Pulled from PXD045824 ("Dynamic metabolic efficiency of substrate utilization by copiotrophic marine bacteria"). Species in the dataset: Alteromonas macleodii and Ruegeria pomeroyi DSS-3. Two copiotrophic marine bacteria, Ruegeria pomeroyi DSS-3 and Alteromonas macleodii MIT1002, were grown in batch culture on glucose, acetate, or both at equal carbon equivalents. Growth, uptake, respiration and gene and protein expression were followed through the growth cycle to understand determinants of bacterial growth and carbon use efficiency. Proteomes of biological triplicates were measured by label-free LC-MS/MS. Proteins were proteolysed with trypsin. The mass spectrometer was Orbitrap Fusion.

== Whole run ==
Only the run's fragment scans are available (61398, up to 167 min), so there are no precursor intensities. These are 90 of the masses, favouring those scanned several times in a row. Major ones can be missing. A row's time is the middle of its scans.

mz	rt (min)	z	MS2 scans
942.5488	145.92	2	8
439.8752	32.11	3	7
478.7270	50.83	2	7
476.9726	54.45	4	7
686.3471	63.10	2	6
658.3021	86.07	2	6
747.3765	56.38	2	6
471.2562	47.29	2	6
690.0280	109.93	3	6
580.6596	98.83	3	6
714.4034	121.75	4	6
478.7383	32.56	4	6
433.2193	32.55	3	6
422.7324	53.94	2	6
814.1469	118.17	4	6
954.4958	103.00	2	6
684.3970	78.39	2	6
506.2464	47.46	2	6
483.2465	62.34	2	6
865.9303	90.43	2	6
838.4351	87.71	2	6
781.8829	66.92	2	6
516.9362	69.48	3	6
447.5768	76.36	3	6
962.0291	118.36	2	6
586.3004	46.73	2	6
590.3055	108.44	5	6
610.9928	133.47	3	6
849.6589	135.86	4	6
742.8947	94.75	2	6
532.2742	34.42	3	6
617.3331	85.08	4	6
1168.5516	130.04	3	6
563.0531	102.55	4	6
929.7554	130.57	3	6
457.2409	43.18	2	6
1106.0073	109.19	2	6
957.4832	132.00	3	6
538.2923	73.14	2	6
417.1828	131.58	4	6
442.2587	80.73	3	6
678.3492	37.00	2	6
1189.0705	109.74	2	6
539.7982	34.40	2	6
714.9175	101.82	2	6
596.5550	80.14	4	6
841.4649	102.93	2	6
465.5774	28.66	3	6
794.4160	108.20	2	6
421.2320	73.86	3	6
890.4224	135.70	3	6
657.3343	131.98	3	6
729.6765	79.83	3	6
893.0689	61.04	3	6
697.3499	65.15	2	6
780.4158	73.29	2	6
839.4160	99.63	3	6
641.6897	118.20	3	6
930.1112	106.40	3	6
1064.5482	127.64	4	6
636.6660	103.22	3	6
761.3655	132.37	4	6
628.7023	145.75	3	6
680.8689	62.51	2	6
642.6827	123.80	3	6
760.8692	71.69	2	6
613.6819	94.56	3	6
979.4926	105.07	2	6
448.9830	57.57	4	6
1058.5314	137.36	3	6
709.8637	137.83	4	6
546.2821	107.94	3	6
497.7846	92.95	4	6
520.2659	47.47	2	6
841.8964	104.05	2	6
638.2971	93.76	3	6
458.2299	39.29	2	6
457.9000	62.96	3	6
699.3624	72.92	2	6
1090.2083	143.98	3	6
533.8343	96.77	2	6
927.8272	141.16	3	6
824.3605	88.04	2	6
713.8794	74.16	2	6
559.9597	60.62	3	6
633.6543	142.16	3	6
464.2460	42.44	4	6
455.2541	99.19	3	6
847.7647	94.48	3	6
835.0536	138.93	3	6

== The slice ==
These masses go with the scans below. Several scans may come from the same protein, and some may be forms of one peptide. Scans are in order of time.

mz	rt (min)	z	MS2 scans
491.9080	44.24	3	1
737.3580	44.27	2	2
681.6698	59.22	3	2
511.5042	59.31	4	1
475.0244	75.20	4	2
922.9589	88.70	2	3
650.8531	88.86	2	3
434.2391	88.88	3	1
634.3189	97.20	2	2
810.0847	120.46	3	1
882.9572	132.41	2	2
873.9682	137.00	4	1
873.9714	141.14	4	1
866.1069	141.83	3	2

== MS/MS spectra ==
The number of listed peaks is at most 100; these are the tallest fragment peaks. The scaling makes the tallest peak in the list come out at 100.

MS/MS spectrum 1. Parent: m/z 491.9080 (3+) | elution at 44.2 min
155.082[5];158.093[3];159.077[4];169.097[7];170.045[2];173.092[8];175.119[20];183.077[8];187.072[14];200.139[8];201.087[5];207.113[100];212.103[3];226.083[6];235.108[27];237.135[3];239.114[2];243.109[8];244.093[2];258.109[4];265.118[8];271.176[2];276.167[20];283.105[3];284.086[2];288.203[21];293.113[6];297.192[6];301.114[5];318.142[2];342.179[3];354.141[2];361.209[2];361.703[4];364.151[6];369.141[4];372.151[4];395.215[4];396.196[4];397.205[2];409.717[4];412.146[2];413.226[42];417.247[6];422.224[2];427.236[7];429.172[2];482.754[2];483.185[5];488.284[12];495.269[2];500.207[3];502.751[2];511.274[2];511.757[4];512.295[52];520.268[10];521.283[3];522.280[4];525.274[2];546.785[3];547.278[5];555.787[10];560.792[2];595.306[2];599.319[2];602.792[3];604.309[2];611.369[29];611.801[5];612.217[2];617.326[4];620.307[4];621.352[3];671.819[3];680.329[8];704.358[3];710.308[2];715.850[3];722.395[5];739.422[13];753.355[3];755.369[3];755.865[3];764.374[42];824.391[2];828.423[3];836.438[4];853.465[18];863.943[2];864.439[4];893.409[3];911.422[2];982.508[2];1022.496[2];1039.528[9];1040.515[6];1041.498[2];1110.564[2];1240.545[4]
Shortlist:
1) AYEAGENQVVHTR (prob. 0.99)
From: Anthranilate synthase component 1 (trpE, Q5LRI2)
Peaks accounted for: y1 (175.119) | y2 (276.167) | y3 (413.226) | y4 (512.295) | y5 (611.369) | y6 (739.422) | y7 (853.465) | y7(2+) (427.236) | y8 (982.508) | y9 (1039.528) | y9(2+) (520.268) | y10 (1110.564) | y10(2+) (555.787) | y11(2+) (620.307) | b2 (235.108) | b3 (364.151) | y1-NH3 (158.093) | y3-H2O (395.215) | y3-NH3 (396.196) | y4-NH3 (495.269) | y6-NH3 (722.395) | y6-H2O(2+) (361.209) | y6-NH3(2+) (361.703) | y7-NH3 (836.438) | y8-H2O(2+) (482.754) | y9-NH3 (1022.496) | y9-NH3(2+) (511.757) | y10-H2O(2+) (546.785) | y10-NH3(2+) (547.278) | y11-NH3(2+) (611.801) | GE-CO internal (159.077) | EA-CO internal (173.092) | EA-H2O internal (183.077) | GE internal (187.072) | EA internal (201.087) | EN-H2O internal (226.083) | VH internal (237.135) | HT internal (239.114) | NQ internal (243.109) | EN internal (244.093) | EAG internal (258.109) | YE-CO internal (265.118) | GEN-H2O internal (283.105) | YE internal (293.113) | GEN internal (301.114) | NQV internal (342.179) | ENQ-H2O internal (354.141) | ENQ internal (372.151) | GENQ internal (429.172)
Apparently also in the isolation window: AAPAKPAPSRDEASEAEIR (4+, m/z 492.25): y2 (288.203) | y3 (417.247) | y4 (488.284) | y5 (617.326) | y6 (704.358)

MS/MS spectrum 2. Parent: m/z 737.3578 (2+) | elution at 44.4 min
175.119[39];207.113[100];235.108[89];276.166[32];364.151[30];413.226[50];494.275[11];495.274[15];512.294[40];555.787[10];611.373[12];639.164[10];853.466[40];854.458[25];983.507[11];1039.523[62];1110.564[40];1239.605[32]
Same neutral mass as scan 1, at another charge and at about the same time. Shared peaks include scan 1's y1, y2, y3, y4, y7, y9, y10 and y10(2+).
Shortlist:
1) AYEAGENQVVHTR (prob. 0.99)
From: Anthranilate synthase component 1 (trpE, Q5LRI2)
Peaks accounted for: y1 (175.119) | y2 (276.166) | y3 (413.226) | y4 (512.294) | y7 (853.466) | y9 (1039.523) | y10 (1110.564) | y10(2+) (555.787) | y11 (1239.605) | b2 (235.108) | b3 (364.151) | a2 (207.113)

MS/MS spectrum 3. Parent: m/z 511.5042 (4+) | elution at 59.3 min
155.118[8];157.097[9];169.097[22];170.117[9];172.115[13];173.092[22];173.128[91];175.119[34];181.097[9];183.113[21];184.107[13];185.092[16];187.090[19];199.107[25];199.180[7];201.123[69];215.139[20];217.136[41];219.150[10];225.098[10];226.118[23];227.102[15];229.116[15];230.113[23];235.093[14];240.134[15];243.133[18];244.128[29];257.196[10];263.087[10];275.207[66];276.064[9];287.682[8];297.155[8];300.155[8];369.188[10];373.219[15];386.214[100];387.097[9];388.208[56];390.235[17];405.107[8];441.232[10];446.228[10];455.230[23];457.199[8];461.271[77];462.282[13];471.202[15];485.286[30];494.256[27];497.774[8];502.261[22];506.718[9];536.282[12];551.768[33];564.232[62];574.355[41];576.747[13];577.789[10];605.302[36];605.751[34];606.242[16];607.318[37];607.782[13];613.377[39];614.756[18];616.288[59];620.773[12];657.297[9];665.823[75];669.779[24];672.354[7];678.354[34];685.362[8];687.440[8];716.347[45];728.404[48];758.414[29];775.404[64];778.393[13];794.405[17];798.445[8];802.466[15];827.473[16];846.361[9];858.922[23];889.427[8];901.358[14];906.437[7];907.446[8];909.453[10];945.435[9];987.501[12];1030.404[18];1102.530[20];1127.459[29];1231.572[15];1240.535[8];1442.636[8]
Shortlist:
1) GATPEEDRANEADLLADKK (prob. 0.99)
From: Anthranilate synthase component 1 (trpE, Q5LRI2)
Peaks accounted for: y2 (275.207) | y3 (390.235) | y4 (461.271) | y5 (574.355) | y5(2+) (287.682) | y6 (687.440) | y7 (802.466) | y14(2+) (794.405) | y15(2+) (858.922) | y16(2+) (907.446) | y16(3+) (605.302) | b3 (230.113) | y2-H2O (257.196) | b11-H2O(2+) (576.747) | b13-H2O(2+) (669.779)

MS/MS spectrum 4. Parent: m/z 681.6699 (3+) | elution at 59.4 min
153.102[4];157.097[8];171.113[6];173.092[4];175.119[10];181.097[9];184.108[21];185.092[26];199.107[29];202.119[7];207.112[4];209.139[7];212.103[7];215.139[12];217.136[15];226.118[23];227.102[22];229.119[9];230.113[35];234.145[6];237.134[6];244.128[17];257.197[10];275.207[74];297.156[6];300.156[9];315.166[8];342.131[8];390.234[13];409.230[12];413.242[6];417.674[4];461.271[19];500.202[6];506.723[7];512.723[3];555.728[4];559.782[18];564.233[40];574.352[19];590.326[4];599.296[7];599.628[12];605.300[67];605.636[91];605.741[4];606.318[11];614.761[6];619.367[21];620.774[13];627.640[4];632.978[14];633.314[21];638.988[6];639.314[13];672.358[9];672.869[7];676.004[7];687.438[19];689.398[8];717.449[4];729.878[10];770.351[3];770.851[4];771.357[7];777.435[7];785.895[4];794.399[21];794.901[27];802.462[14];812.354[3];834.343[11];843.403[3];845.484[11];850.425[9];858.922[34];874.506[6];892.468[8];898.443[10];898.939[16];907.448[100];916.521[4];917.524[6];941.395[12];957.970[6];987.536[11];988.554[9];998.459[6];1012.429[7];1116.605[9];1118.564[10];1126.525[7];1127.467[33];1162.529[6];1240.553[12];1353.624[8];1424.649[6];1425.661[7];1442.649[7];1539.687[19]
Same neutral mass as scan 3, at another charge and at about the same time. The peaks in common include that scan's y4, y5, y6, y7, y14(2+), y15(2+), y16(2+) and y16(3+).
Shortlist:
1) GATPEEDRANEADLLADKK (prob. 0.99)
From: Anthranilate synthase component 1 (trpE, Q5LRI2)
Peaks accounted for: y2 (275.207) | y3 (390.234) | y4 (461.271) | y5 (574.352) | y6 (687.438) | y7 (802.462) | y12(2+) (672.358) | y13(2+) (729.878) | y14(2+) (794.399) | y15(2+) (858.922) | y16(2+) (907.448) | y16(3+) (605.300) | y17(2+) (957.970) | b3 (230.113) | y2-H2O (257.197) | y16-H2O(2+) (898.443) | y16-NH3(2+) (898.939) | b3-H2O (212.103) | b10-NH3(2+) (512.723) | a3 (202.119) | ADL internal (300.156) | ADK internal (315.166) | y16(3+) 13C (605.636) | y14(2+) 13C (794.901)

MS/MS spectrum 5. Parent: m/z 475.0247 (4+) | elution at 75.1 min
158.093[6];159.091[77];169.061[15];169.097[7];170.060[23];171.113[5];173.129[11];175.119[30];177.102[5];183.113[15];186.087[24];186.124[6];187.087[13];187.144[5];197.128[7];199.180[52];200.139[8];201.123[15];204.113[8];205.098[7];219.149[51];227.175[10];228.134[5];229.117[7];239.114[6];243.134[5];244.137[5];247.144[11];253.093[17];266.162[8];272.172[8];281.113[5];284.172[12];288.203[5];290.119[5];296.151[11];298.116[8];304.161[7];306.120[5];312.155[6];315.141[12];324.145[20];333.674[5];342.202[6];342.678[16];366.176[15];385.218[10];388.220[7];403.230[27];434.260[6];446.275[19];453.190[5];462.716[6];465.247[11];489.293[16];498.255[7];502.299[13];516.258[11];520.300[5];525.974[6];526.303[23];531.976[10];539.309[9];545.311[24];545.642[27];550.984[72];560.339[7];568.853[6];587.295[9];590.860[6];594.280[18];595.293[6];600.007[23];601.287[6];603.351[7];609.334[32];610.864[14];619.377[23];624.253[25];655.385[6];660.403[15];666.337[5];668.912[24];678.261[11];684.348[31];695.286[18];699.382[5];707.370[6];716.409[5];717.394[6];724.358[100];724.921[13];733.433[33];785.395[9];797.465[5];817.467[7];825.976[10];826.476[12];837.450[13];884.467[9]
Shortlist:
1) VFGQEVTIRPIAGTRPR (prob. 0.99)
From: Anthranilate synthase component 1 (trpE, Q5LRI2)
Peaks accounted for: y1 (175.119) | y2 (272.172) | y8(2+) (434.260) | y10(2+) (568.853) | y11(2+) (619.377) | y12(2+) (668.912) | y12(3+) (446.275) | y13(2+) (733.433) | y13(3+) (489.293) | y14(2+) (797.465) | y14(3+) (531.976) | y15(2+) (825.976) | y15(3+) (550.984) | y16(3+) (600.007) | b2 (247.144) | b3 (304.161) | y1-NH3 (158.093) | y10-NH3(2+) (560.339) | y11-NH3(2+) (610.864) | y12-NH3(2+) (660.403) | y13-NH3(2+) (724.921) | y15-NH3(2+) (817.467) | a2 (219.149) | y15(2+) 13C (826.476)
Apparently also in the isolation window: HWENGAWQVTPAMTHK (4+, m/z 473.98): y2 (284.172) | b2 (324.145) | y3 (385.218) | b3 (453.190) | y4 (516.258) | y5 (587.295) | b5 (624.253) | y6 (684.348) | b6 (695.286) | y7 (785.395) | y8 (884.467)

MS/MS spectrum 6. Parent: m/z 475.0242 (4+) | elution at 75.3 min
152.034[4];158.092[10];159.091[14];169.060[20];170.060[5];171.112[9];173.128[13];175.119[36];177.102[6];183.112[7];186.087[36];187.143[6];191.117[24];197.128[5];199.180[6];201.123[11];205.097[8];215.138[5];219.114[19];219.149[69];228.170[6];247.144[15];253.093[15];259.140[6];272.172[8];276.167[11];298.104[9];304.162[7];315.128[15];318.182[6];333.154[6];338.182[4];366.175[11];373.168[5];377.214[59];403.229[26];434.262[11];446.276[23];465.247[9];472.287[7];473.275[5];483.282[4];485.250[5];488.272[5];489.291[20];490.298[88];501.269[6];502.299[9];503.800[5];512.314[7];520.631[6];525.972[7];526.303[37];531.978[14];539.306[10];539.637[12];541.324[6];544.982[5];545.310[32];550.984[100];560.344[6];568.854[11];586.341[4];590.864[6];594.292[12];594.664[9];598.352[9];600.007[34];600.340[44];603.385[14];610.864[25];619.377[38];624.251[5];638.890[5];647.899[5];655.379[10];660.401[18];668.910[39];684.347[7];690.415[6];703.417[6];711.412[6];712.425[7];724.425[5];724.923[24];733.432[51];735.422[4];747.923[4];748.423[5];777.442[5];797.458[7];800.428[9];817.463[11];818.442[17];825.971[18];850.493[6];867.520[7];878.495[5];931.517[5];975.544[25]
Same precursor as scan 5 and at about the same time. Shared peaks include that scan's y12(3+), y13(2+), y13(3+), y14(2+), y14(3+), y15(2+), y15(3+) and y16(3+).
Shortlist:
1) VFGQEVTIRPIAGTRPR (prob. 0.99)
From: Anthranilate synthase component 1 (trpE, Q5LRI2)
Peaks accounted for: y1 (175.119) | y2 (272.172) | y5 (586.341) | y8 (867.520) | y8(2+) (434.262) | y9(2+) (512.314) | y10(2+) (568.854) | y11(2+) (619.377) | y12(2+) (668.910) | y12(3+) (446.276) | y13(2+) (733.432) | y13(3+) (489.291) | y14(2+) (797.458) | y14(3+) (531.978) | y15(2+) (825.971) | y15(3+) (550.984) | y16(3+) (600.007) | b2 (247.144) | b3 (304.162) | y1-NH3 (158.092) | y8-NH3 (850.493) | y9-NH3(2+) (503.800) | y10-NH3(2+) (560.344) | y11-NH3(2+) (610.864) | y12-NH3(2+) (660.401) | y13-H2O(2+) (724.425) | y13-NH3(2+) (724.923) | y15-NH3(2+) (817.463) | a2 (219.149) | a3 (276.167) | VT-CO internal (173.128) | FG-CO internal (177.102) | VT-H2O internal (183.112) | GQ internal (186.087) | TI-CO internal (187.143) | TI-H2O internal (197.128) | VT internal (201.123) | FG internal (205.097) | TI internal (215.138) | GQE internal (315.128) | FGQ internal (333.154) | y16(3+) 13C (600.340)
Apparently also in the isolation window: FAVKPTSSILTTR (3+, m/z 474.28): b2 (219.114) | b3 (318.182) | y3 (377.214) | y4 (490.298) | y5 (603.385) | y6 (690.415) | y7 (777.442) | b8 (818.442) | y8 (878.495) | b9 (931.517) | y9 (975.544)

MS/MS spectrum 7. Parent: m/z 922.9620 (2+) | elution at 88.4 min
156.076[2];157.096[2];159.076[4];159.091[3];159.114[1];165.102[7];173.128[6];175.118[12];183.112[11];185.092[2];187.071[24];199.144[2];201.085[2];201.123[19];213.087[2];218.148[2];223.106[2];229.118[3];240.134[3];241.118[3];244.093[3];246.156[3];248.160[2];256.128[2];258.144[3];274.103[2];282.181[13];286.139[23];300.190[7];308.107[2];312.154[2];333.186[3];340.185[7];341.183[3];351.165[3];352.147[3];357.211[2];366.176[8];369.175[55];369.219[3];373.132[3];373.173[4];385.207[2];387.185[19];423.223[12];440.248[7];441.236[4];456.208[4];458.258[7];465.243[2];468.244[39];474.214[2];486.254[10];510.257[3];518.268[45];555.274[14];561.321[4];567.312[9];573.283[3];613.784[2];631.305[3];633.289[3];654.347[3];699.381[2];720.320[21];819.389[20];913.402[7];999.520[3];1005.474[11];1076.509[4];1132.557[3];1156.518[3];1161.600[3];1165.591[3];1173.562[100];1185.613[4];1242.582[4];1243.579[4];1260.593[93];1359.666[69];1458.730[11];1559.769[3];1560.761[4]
Shortlist:
1) GEVTVVSPAWVSDGQSAR (prob. 0.99)
From: Anthranilate synthase component 1 (trpE, Q5LRI2)
Peaks accounted for: y1 (175.118) | y2 (246.156) | y3 (333.186) | y5 (518.268) | y6 (633.289) | y7 (720.320) | y8 (819.389) | y9 (1005.474) | y10 (1076.509) | y11 (1173.562) | y12 (1260.593) | y13 (1359.666) | y14 (1458.730) | y15 (1559.769) | b2 (187.071) | b3 (286.139) | b4 (387.185) | b5 (486.254) | y11-NH3 (1156.518) | y12-H2O (1242.582) | y12-NH3 (1243.579) | b4-H2O (369.175) | b5-H2O (468.244) | b6-H2O (567.312) | b7-H2O (654.347) | a2 (159.076) | a3 (258.144) | a5 (458.258) | SP-CO internal (157.096) | VT-CO internal (173.128) | VT-H2O internal (183.112) | SP internal (185.092) | VV internal (199.144) | VT internal (201.123) | EV internal (229.118) | SPA internal (256.128) | VTV-H2O internal (282.181) | VTV internal (300.190) | imm(W) (159.091) | y15 13C (1560.761)

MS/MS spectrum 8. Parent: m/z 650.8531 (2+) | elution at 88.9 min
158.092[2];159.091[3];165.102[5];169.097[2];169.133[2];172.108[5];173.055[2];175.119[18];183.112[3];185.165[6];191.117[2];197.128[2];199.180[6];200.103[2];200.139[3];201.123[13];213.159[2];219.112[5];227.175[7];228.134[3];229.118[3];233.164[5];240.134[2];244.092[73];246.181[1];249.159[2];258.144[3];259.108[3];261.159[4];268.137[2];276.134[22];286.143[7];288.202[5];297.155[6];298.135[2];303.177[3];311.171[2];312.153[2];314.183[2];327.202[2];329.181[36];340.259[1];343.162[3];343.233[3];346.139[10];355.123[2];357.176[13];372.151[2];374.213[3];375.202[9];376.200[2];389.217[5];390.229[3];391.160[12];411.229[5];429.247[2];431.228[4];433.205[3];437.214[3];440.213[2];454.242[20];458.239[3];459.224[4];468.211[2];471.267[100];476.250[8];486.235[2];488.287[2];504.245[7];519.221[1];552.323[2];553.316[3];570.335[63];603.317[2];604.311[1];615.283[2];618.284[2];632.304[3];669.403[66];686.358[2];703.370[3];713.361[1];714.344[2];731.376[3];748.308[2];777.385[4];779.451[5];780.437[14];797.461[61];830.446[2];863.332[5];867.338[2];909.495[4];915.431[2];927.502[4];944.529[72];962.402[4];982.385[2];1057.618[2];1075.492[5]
Shortlist:
1) AGDIFQVVPAQR (prob. 0.99)
From: Anthranilate synthase component 1 (trpE, Q5LRI2)
Peaks accounted for: y1 (175.119) | y2 (303.177) | y3 (374.213) | y4 (471.267) | y5 (570.335) | y6 (669.403) | y7 (797.461) | y8 (944.529) | y9 (1057.618) | b3 (244.092) | b4 (357.176) | b5 (504.245) | b6 (632.304) | b7 (731.376) | b8 (830.446) | y1-NH3 (158.092) | y4-NH3 (454.242) | y7-NH3 (780.437) | b5-H2O (486.235) | b6-NH3 (615.283) | b7-H2O (713.361) | b7-NH3 (714.344) | a4 (329.181) | a5 (476.250) | a6 (604.311) | PA internal (169.097) | VP-CO internal (169.133) | AQ-CO internal (172.108) | GD internal (173.055) | VP internal (197.128) | AQ internal (200.103) | QV-CO internal (200.139) | DI-CO internal (201.123) | QV internal (228.134) | DI internal (229.118) | IF-CO internal (233.164) | IF internal (261.159) | FQ internal (276.134) | PAQ internal (297.155) | QVV internal (327.202) | FQV internal (375.202) | IFQ internal (389.217) | GDIF internal (433.205) | IFQV internal (488.287)
Apparently also in the isolation window: ILLVDDDDDLR (2+, m/z 651.33): b2 (227.175) | y2 (288.202) | b3 (340.259) | y6 (748.308) | y7 (863.332) | y8 (962.402) | y9 (1075.492)

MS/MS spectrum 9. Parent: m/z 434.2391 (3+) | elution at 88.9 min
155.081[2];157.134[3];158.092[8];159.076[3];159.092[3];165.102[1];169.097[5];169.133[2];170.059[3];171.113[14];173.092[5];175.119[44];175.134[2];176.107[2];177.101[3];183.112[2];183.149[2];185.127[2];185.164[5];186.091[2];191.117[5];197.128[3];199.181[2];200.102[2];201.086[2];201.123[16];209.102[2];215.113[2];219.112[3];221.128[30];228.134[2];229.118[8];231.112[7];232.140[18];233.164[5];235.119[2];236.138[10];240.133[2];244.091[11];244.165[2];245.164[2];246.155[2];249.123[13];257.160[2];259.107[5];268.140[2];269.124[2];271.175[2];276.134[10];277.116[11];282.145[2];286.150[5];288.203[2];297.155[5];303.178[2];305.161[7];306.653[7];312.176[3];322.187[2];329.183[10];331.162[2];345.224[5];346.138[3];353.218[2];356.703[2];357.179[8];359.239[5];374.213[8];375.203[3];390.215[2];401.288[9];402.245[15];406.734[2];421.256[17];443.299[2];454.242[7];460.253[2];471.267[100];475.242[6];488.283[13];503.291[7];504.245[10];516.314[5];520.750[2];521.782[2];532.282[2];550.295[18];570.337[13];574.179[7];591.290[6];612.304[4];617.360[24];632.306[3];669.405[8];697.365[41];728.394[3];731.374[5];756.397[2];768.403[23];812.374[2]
The same neutral mass as scan 8, in a different charge state and at about the same time. The peaks in common include scan 8's b6, b7, y1, y2, y3, y4, y5 and y6.
Shortlist:
1) AGDIFQVVPAQR (prob. 0.99)
From: Anthranilate synthase component 1 (trpE, Q5LRI2)
Peaks accounted for: y1 (175.119) | y2 (303.178) | y3 (374.213) | y4 (471.267) | y4(2+) (236.138) | y5 (570.337) | y6 (669.405) | b3 (244.091) | b4 (357.179) | b5 (504.245) | b6 (632.306) | b7 (731.374) | y1-NH3 (158.092) | y2-NH3 (286.150) | y4-NH3 (454.242) | a4 (329.183) | PAQ internal (297.155) | FQV internal (375.203)

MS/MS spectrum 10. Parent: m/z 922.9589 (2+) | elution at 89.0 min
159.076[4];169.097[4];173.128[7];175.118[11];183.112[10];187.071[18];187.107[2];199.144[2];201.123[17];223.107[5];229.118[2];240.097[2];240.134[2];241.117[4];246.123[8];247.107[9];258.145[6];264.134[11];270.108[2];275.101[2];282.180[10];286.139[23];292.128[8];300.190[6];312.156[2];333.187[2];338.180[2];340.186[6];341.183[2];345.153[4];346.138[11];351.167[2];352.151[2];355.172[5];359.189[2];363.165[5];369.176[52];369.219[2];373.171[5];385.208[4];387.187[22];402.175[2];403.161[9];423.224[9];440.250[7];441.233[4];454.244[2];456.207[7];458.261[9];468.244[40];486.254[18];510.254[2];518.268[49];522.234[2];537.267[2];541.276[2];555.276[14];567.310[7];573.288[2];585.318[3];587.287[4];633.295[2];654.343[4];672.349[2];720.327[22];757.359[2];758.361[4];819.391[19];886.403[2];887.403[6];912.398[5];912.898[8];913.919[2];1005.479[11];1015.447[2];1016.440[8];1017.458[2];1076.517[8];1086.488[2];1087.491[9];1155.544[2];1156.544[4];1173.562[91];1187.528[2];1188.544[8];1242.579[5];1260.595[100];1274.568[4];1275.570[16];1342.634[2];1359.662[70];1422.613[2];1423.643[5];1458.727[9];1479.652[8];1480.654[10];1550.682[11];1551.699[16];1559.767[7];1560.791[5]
Same precursor as scan 7. Recurring here: that scan's y8, y9, y10, y11, y12, y13, y14 and y15.
Shortlist:
1) GEVTVVSPAWVSDGQSAR (prob. 0.99)
From: Anthranilate synthase component 1 (trpE, Q5LRI2)
Peaks accounted for: y1 (175.118) | y3 (333.187) | y5 (518.268) | y6 (633.295) | y7 (720.327) | y8 (819.391) | y9 (1005.479) | y10 (1076.517) | y11 (1173.562) | y11(2+) (587.287) | y12 (1260.595) | y13 (1359.662) | y14 (1458.727) | y15 (1559.767) | b2 (187.071) | b3 (286.139) | b4 (387.187) | b5 (486.254) | b6 (585.318) | b7 (672.349) | y11-H2O (1155.544) | y11-NH3 (1156.544) | y12-H2O (1242.579) | y13-NH3 (1342.634) | b4-H2O (369.176) | b5-H2O (468.244) | b6-H2O (567.310) | b7-H2O (654.343) | a2 (159.076) | a3 (258.145) | a4 (359.189) | a5 (458.261) | PA internal (169.097) | VT-CO internal (173.128) | VT-H2O internal (183.112) | VS internal (187.107) | VV internal (199.144) | VT internal (201.123) | EV internal (229.118) | VTV-H2O internal (282.180) | VTV internal (300.190) | PAWV internal (454.244) | PAWVS internal (541.276)

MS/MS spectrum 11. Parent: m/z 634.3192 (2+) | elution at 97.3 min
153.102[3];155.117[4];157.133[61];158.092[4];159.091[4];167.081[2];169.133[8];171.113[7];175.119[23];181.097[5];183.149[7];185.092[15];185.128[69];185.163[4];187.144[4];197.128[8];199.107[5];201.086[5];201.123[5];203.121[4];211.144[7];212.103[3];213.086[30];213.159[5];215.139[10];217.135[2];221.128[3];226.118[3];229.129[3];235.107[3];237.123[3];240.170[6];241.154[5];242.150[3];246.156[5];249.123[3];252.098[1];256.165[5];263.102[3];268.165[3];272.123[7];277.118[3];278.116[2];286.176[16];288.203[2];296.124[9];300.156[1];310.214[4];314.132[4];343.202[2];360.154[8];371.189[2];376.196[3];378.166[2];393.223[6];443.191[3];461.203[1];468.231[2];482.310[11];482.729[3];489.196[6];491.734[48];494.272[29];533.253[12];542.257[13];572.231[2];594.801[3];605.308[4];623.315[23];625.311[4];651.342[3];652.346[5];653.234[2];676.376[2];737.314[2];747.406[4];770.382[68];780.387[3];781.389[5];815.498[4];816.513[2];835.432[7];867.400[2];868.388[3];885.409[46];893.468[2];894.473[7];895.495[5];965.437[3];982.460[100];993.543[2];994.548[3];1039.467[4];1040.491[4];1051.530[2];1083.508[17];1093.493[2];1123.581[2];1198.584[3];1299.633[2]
Shortlist:
1) ALTPDFETFAR (prob. 0.99)
From: Anthranilate synthase component 1 (trpE, Q5LRI2)
Peaks accounted for: y1 (175.119) | y2 (246.156) | y3 (393.223) | y4 (494.272) | y5 (623.315) | y6 (770.382) | y7 (885.409) | y8 (982.460) | y8(2+) (491.734) | y9 (1083.508) | y9(2+) (542.257) | b2 (185.128) | b3 (286.176) | y1-NH3 (158.092) | y2-NH3 (229.129) | y3-NH3 (376.196) | y5-H2O (605.308) | y7-H2O (867.400) | y7-NH3 (868.388) | y8-NH3 (965.437) | y8-H2O(2+) (482.729) | y9-H2O(2+) (533.253) | b3-H2O (268.165) | a2 (157.133) | p-H2O(2+) (625.311) | TP-CO internal (171.113) | TP-H2O internal (181.097) | PD-CO internal (185.092) | LT-CO internal (187.144) | LT-H2O internal (197.128) | TP internal (199.107) | PD internal (213.086) | LT internal (215.139) | TF-CO internal (221.128) | DF-CO internal (235.107) | TF internal (249.123) | DF internal (263.102) | FE internal (277.118) | TPD-H2O internal (296.124) | TPD internal (314.132) | PDF internal (360.154) | FET internal (378.166) | TPDF internal (461.203) | PDFE internal (489.196) | PDFETF internal (737.314)

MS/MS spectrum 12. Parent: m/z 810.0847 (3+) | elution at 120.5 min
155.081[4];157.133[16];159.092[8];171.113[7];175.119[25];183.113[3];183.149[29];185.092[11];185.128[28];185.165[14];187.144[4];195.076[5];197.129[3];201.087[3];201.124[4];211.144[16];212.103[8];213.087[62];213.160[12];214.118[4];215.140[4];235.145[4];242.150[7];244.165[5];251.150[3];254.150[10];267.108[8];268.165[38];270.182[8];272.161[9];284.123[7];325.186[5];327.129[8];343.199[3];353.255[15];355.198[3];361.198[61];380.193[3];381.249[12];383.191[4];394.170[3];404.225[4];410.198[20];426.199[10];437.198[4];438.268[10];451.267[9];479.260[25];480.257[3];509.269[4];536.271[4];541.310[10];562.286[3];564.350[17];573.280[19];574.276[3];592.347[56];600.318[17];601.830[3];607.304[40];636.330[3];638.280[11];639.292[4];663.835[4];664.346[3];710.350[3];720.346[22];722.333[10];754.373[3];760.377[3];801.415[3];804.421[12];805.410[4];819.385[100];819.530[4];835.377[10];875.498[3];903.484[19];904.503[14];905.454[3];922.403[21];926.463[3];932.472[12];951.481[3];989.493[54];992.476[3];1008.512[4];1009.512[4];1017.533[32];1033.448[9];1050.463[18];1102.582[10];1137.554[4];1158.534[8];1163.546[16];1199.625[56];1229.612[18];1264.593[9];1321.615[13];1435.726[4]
Shortlist:
1) LVEHLPDVNPDPLGLPDAVMMR (prob. 0.99)
From: Anthranilate synthase component 1 (trpE, Q5LRI2)
Peaks accounted for: y1 (175.119) | y3 (437.198) | y4 (536.271) | y5 (607.304) | y6 (722.333) | y7 (819.385) | y7(2+) (410.198) | y8 (932.472) | y9 (989.493) | y10 (1102.582) | y11 (1199.625) | y11(2+) (600.318) | b2 (213.160) | b4 (479.260) | b5 (592.347) | b7 (804.421) | b8 (903.484) | b9 (1017.533) | b9(2+) (509.269) | b11 (1229.612) | b12(2+) (663.835) | y14-H2O(2+) (754.373) | a2 (185.165) | a4 (451.267) | a5 (564.350) | a8 (875.498) | LG internal (171.113) | LP-CO internal (183.149) | PD-CO internal (185.092) | LP internal (211.144) | NP internal (212.103) | PD internal (213.087) | VN internal (214.118) | HL internal (251.150) | EH internal (267.108) | PLG internal (268.165) | PDA internal (284.123) | NPD internal (327.129) | EHL internal (380.193) | PLGL internal (381.249) | DPLG internal (383.191) | PDVN internal (426.199) | PDVNPD internal (638.280)

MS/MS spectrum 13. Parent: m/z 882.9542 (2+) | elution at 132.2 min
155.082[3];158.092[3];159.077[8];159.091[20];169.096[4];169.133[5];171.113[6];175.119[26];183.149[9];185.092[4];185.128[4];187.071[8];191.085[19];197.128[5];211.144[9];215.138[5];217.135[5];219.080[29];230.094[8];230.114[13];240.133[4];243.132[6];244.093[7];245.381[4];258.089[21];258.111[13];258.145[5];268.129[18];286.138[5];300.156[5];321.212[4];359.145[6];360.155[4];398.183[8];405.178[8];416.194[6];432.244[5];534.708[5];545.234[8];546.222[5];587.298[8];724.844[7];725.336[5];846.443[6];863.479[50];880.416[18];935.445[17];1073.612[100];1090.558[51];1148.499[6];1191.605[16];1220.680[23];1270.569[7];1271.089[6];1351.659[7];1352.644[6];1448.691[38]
Shortlist:
1) WTQEFPLPPFALYR (prob. 0.90)
From: Anthranilate synthase component 1 (trpE, Q5LRI2)
Peaks accounted for: y1 (175.119) | y7 (863.479) | y7(2+) (432.244) | y9 (1073.612) | y10 (1220.680) | b3 (416.194) | b4 (545.234) | y1-NH3 (158.092) | y7-NH3 (846.443) | b3-H2O (398.183) | QEF internal (405.178) | imm(W) (159.091)

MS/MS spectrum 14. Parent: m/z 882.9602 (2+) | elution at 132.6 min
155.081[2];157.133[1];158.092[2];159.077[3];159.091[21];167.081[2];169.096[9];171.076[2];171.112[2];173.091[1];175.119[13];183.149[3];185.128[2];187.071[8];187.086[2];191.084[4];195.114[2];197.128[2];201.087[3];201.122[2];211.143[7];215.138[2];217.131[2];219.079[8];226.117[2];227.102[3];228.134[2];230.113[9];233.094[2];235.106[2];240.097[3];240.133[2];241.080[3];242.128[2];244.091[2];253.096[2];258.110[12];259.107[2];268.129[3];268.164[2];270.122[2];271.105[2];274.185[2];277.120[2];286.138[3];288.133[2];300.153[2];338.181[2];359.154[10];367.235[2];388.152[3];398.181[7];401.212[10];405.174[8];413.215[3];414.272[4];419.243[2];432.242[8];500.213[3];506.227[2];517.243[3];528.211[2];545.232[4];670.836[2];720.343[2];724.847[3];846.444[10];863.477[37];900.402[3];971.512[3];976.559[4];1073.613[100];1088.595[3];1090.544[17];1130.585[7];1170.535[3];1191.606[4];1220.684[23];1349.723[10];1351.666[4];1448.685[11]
Same precursor as scan 13 and at about the same time. Shared peaks include that scan's b4, y1, y7, y7(2+), y9 and y10.
Shortlist:
1) WTQEFPLPPFALYR (prob. 0.99)
From: Anthranilate synthase component 1 (trpE, Q5LRI2)
Peaks accounted for: y1 (175.119) | y2 (338.181) | y7 (863.477) | y7(2+) (432.242) | y8 (976.559) | y9 (1073.613) | y10 (1220.684) | y11 (1349.723) | b2 (288.133) | b4 (545.232) | y1-NH3 (158.092) | y7-NH3 (846.444) | b2-H2O (270.122) | b3-H2O (398.181) | b4-NH3 (528.211) | a4 (517.243) | AL-CO internal (157.133) | PL-CO internal (183.149) | AL internal (185.128) | PP internal (195.114) | PL internal (211.143) | TQ internal (230.113) | QE-H2O internal (240.097) | QE internal (258.110) | TQE internal (359.154) | QEF internal (405.174) | PPFA internal (413.215) | TQEF internal (506.227) | imm(W) (159.091)

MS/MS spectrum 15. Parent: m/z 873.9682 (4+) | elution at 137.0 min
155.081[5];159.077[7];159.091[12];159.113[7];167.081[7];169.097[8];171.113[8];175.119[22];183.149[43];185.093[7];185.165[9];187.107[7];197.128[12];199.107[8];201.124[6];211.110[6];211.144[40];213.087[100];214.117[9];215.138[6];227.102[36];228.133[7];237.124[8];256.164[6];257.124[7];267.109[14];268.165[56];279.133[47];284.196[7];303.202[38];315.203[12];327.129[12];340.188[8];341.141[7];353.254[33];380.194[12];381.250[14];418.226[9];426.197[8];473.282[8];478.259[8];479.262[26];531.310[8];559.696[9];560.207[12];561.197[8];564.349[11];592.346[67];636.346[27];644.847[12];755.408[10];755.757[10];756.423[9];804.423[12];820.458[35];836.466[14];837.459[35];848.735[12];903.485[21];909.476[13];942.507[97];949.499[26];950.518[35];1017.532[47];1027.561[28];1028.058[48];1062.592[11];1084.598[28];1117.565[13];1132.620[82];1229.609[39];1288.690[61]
Compared with scan 12, this peptide measures about 1064.61 Da heavier. The peaks in common include scan 12's b4, b5, b7, b8, b9 and b11. Shifted by that mass, divided by the ion's charge: that scan's y7(2+) to 942.507 (y18(2+) here), y11(2+) to 1132.620 (y22(2+) here).
Shortlist:
1) LVEHLPDVNPDPLGLPDAVMMRPSVVAVLDGVK (prob. 0.90)
From: Anthranilate synthase component 1 (trpE, Q5LRI2)
Peaks accounted for: y3 (303.202) | y4 (418.226) | y5 (531.310) | y16(2+) (836.466) | y18(2+) (942.507) | y20(2+) (1027.561) | y22(2+) (1132.620) | y22(3+) (755.408) | b4 (479.262) | b5 (592.346) | b7 (804.423) | b8 (903.485) | b9 (1017.532) | b11 (1229.609) | a2 (185.165) | a5 (564.349) | PLG internal (268.165) | LGL internal (284.196) | NPD internal (327.129) | EHL internal (380.194) | PLGL internal (381.250) | PDVN internal (426.197) | y20(2+) 13C (1028.058)

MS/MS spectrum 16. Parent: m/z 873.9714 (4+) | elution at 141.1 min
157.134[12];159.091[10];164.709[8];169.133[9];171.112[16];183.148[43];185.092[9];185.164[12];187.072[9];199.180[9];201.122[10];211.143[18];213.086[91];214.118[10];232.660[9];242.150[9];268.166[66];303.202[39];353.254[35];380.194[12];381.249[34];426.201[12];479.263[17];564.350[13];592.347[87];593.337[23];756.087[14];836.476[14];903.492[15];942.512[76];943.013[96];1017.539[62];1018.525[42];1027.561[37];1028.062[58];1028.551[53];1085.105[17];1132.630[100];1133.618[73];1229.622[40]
The same precursor as scan 15, but 4 min later. Shared peaks include that scan's b8, b9, b11, y3, y16(2+), y18(2+), y20(2+) and y22(2+).
Shortlist:
1) LVEHLPDVNPDPLGLPDAVMMRPSVVAVLDGVK (prob. 0.90)
From: Anthranilate synthase component 1 (trpE, Q5LRI2)
Peaks accounted for: y3 (303.202) | y16(2+) (836.476) | y18(2+) (942.512) | y20(2+) (1027.561) | y22(2+) (1132.630) | b4 (479.263) | b5 (592.347) | b8 (903.492) | b9 (1017.539) | b11 (1229.622) | a2 (185.164) | a5 (564.350) | PLG internal (268.166) | EHL internal (380.194) | PLGL internal (381.249) | PDVN internal (426.201) | y18(2+) 13C (943.013) | y20(2+) 13C (1028.062)

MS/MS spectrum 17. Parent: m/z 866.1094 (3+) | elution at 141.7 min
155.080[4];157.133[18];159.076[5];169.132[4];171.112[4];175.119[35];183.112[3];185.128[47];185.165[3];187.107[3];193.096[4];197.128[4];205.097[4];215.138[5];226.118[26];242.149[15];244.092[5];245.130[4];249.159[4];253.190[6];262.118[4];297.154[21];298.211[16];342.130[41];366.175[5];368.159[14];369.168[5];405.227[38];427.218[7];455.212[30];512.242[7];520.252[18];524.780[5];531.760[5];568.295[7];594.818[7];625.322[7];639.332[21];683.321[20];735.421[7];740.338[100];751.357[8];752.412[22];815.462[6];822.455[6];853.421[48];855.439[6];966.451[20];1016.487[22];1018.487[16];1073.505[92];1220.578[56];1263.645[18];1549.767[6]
Shortlist:
1) IALPEDLPQASAGLFGYLGYDMVR (prob. 0.99)
From: Anthranilate synthase component 1 (trpE, Q5LRI2)
Peaks accounted for: y1 (175.119) | y3 (405.227) | y4 (520.252) | y5 (683.321) | y6 (740.338) | y7 (853.421) | y7(2+) (427.218) | y8 (1016.487) | y9 (1073.505) | y10 (1220.578) | b2 (185.128) | b3 (298.211) | b6 (639.332) | b7 (752.412) | b13 (1263.645) | a2 (157.133) | AS internal (159.076) | GL internal (171.112) | FG internal (205.097) | PQ internal (226.118) | AGL internal (242.149) | PQA internal (297.154) | PED internal (342.130) | FGY internal (368.159) | LPED internal (455.212) | PQASAG internal (512.242)

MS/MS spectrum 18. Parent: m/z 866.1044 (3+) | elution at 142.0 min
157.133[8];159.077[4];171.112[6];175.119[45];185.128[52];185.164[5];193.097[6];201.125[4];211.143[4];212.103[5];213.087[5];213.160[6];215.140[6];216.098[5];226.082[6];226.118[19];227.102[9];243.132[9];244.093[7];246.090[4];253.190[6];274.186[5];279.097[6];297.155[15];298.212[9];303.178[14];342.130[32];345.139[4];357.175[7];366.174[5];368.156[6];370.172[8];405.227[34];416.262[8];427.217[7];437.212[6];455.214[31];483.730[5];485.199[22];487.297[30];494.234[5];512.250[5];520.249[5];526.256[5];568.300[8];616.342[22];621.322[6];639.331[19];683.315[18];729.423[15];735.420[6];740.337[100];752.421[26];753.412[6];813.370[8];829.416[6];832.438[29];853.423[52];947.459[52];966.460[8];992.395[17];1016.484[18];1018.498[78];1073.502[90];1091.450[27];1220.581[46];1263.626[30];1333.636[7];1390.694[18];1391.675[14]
Same precursor as scan 17 and at about the same time. Recurring here: that scan's y4, y5, y6, y7, y7(2+), y8, y9 and y10.
Shortlist:
1) IALPEDLPQASAGLFGYLGYDMVR (prob. 0.99)
From: Anthranilate synthase component 1 (trpE, Q5LRI2)
Peaks accounted for: y1 (175.119) | y2 (274.186) | y3 (405.227) | y4 (520.249) | y5 (683.315) | y6 (740.337) | y7 (853.423) | y7(2+) (427.217) | y8 (1016.484) | y9 (1073.502) | y10 (1220.581) | y11 (1333.636) | y12 (1390.694) | b2 (185.128) | b3 (298.212) | b6 (639.331) | b7 (752.421) | b6-H2O (621.322) | a2 (157.133) | AS internal (159.077) | GL internal (171.112) | LP internal (211.143) | SAG internal (216.098) | PQ internal (226.118) | PE internal (227.102) | YD internal (279.097) | PQA internal (297.155) | PED internal (342.130) | LPED internal (455.214) | PQASAG internal (512.250)

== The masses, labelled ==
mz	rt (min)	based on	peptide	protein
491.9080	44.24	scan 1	AYEAGENQVVHTR	trpE
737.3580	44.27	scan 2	AYEAGENQVVHTR	trpE
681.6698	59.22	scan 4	GATPEEDRANEADLLADKK	trpE
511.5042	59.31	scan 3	GATPEEDRANEADLLADKK	trpE
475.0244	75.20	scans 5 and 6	VFGQEVTIRPIAGTRPR	trpE
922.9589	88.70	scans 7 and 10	GEVTVVSPAWVSDGQSAR	trpE
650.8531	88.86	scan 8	AGDIFQVVPAQR	trpE
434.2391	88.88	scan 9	AGDIFQVVPAQR	trpE
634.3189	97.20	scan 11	ALTPDFETFAR	trpE
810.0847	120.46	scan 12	LVEHLPDVNPDPLGLPDAVMMR	trpE
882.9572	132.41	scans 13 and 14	WTQEFPLPPFALYR	trpE
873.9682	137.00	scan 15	LVEHLPDVNPDPLGLPDAVMMRPSVVAVLDGVK	trpE
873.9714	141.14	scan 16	LVEHLPDVNPDPLGLPDAVMMRPSVVAVLDGVK	trpE
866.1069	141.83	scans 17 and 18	IALPEDLPQASAGLFGYLGYDMVR	trpE

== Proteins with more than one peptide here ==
- Scans 1, 2, 3, 4, 5, 6, 7, 8, 9, 10, 11, 12, 13, 14, 15, 16, 17 and 18: 10 peptides of Anthranilate synthase component 1 (trpE, Q5LRI2). These scans cover residues 2-25, 113-187, 246-271 and 303-338 of its 503 residues.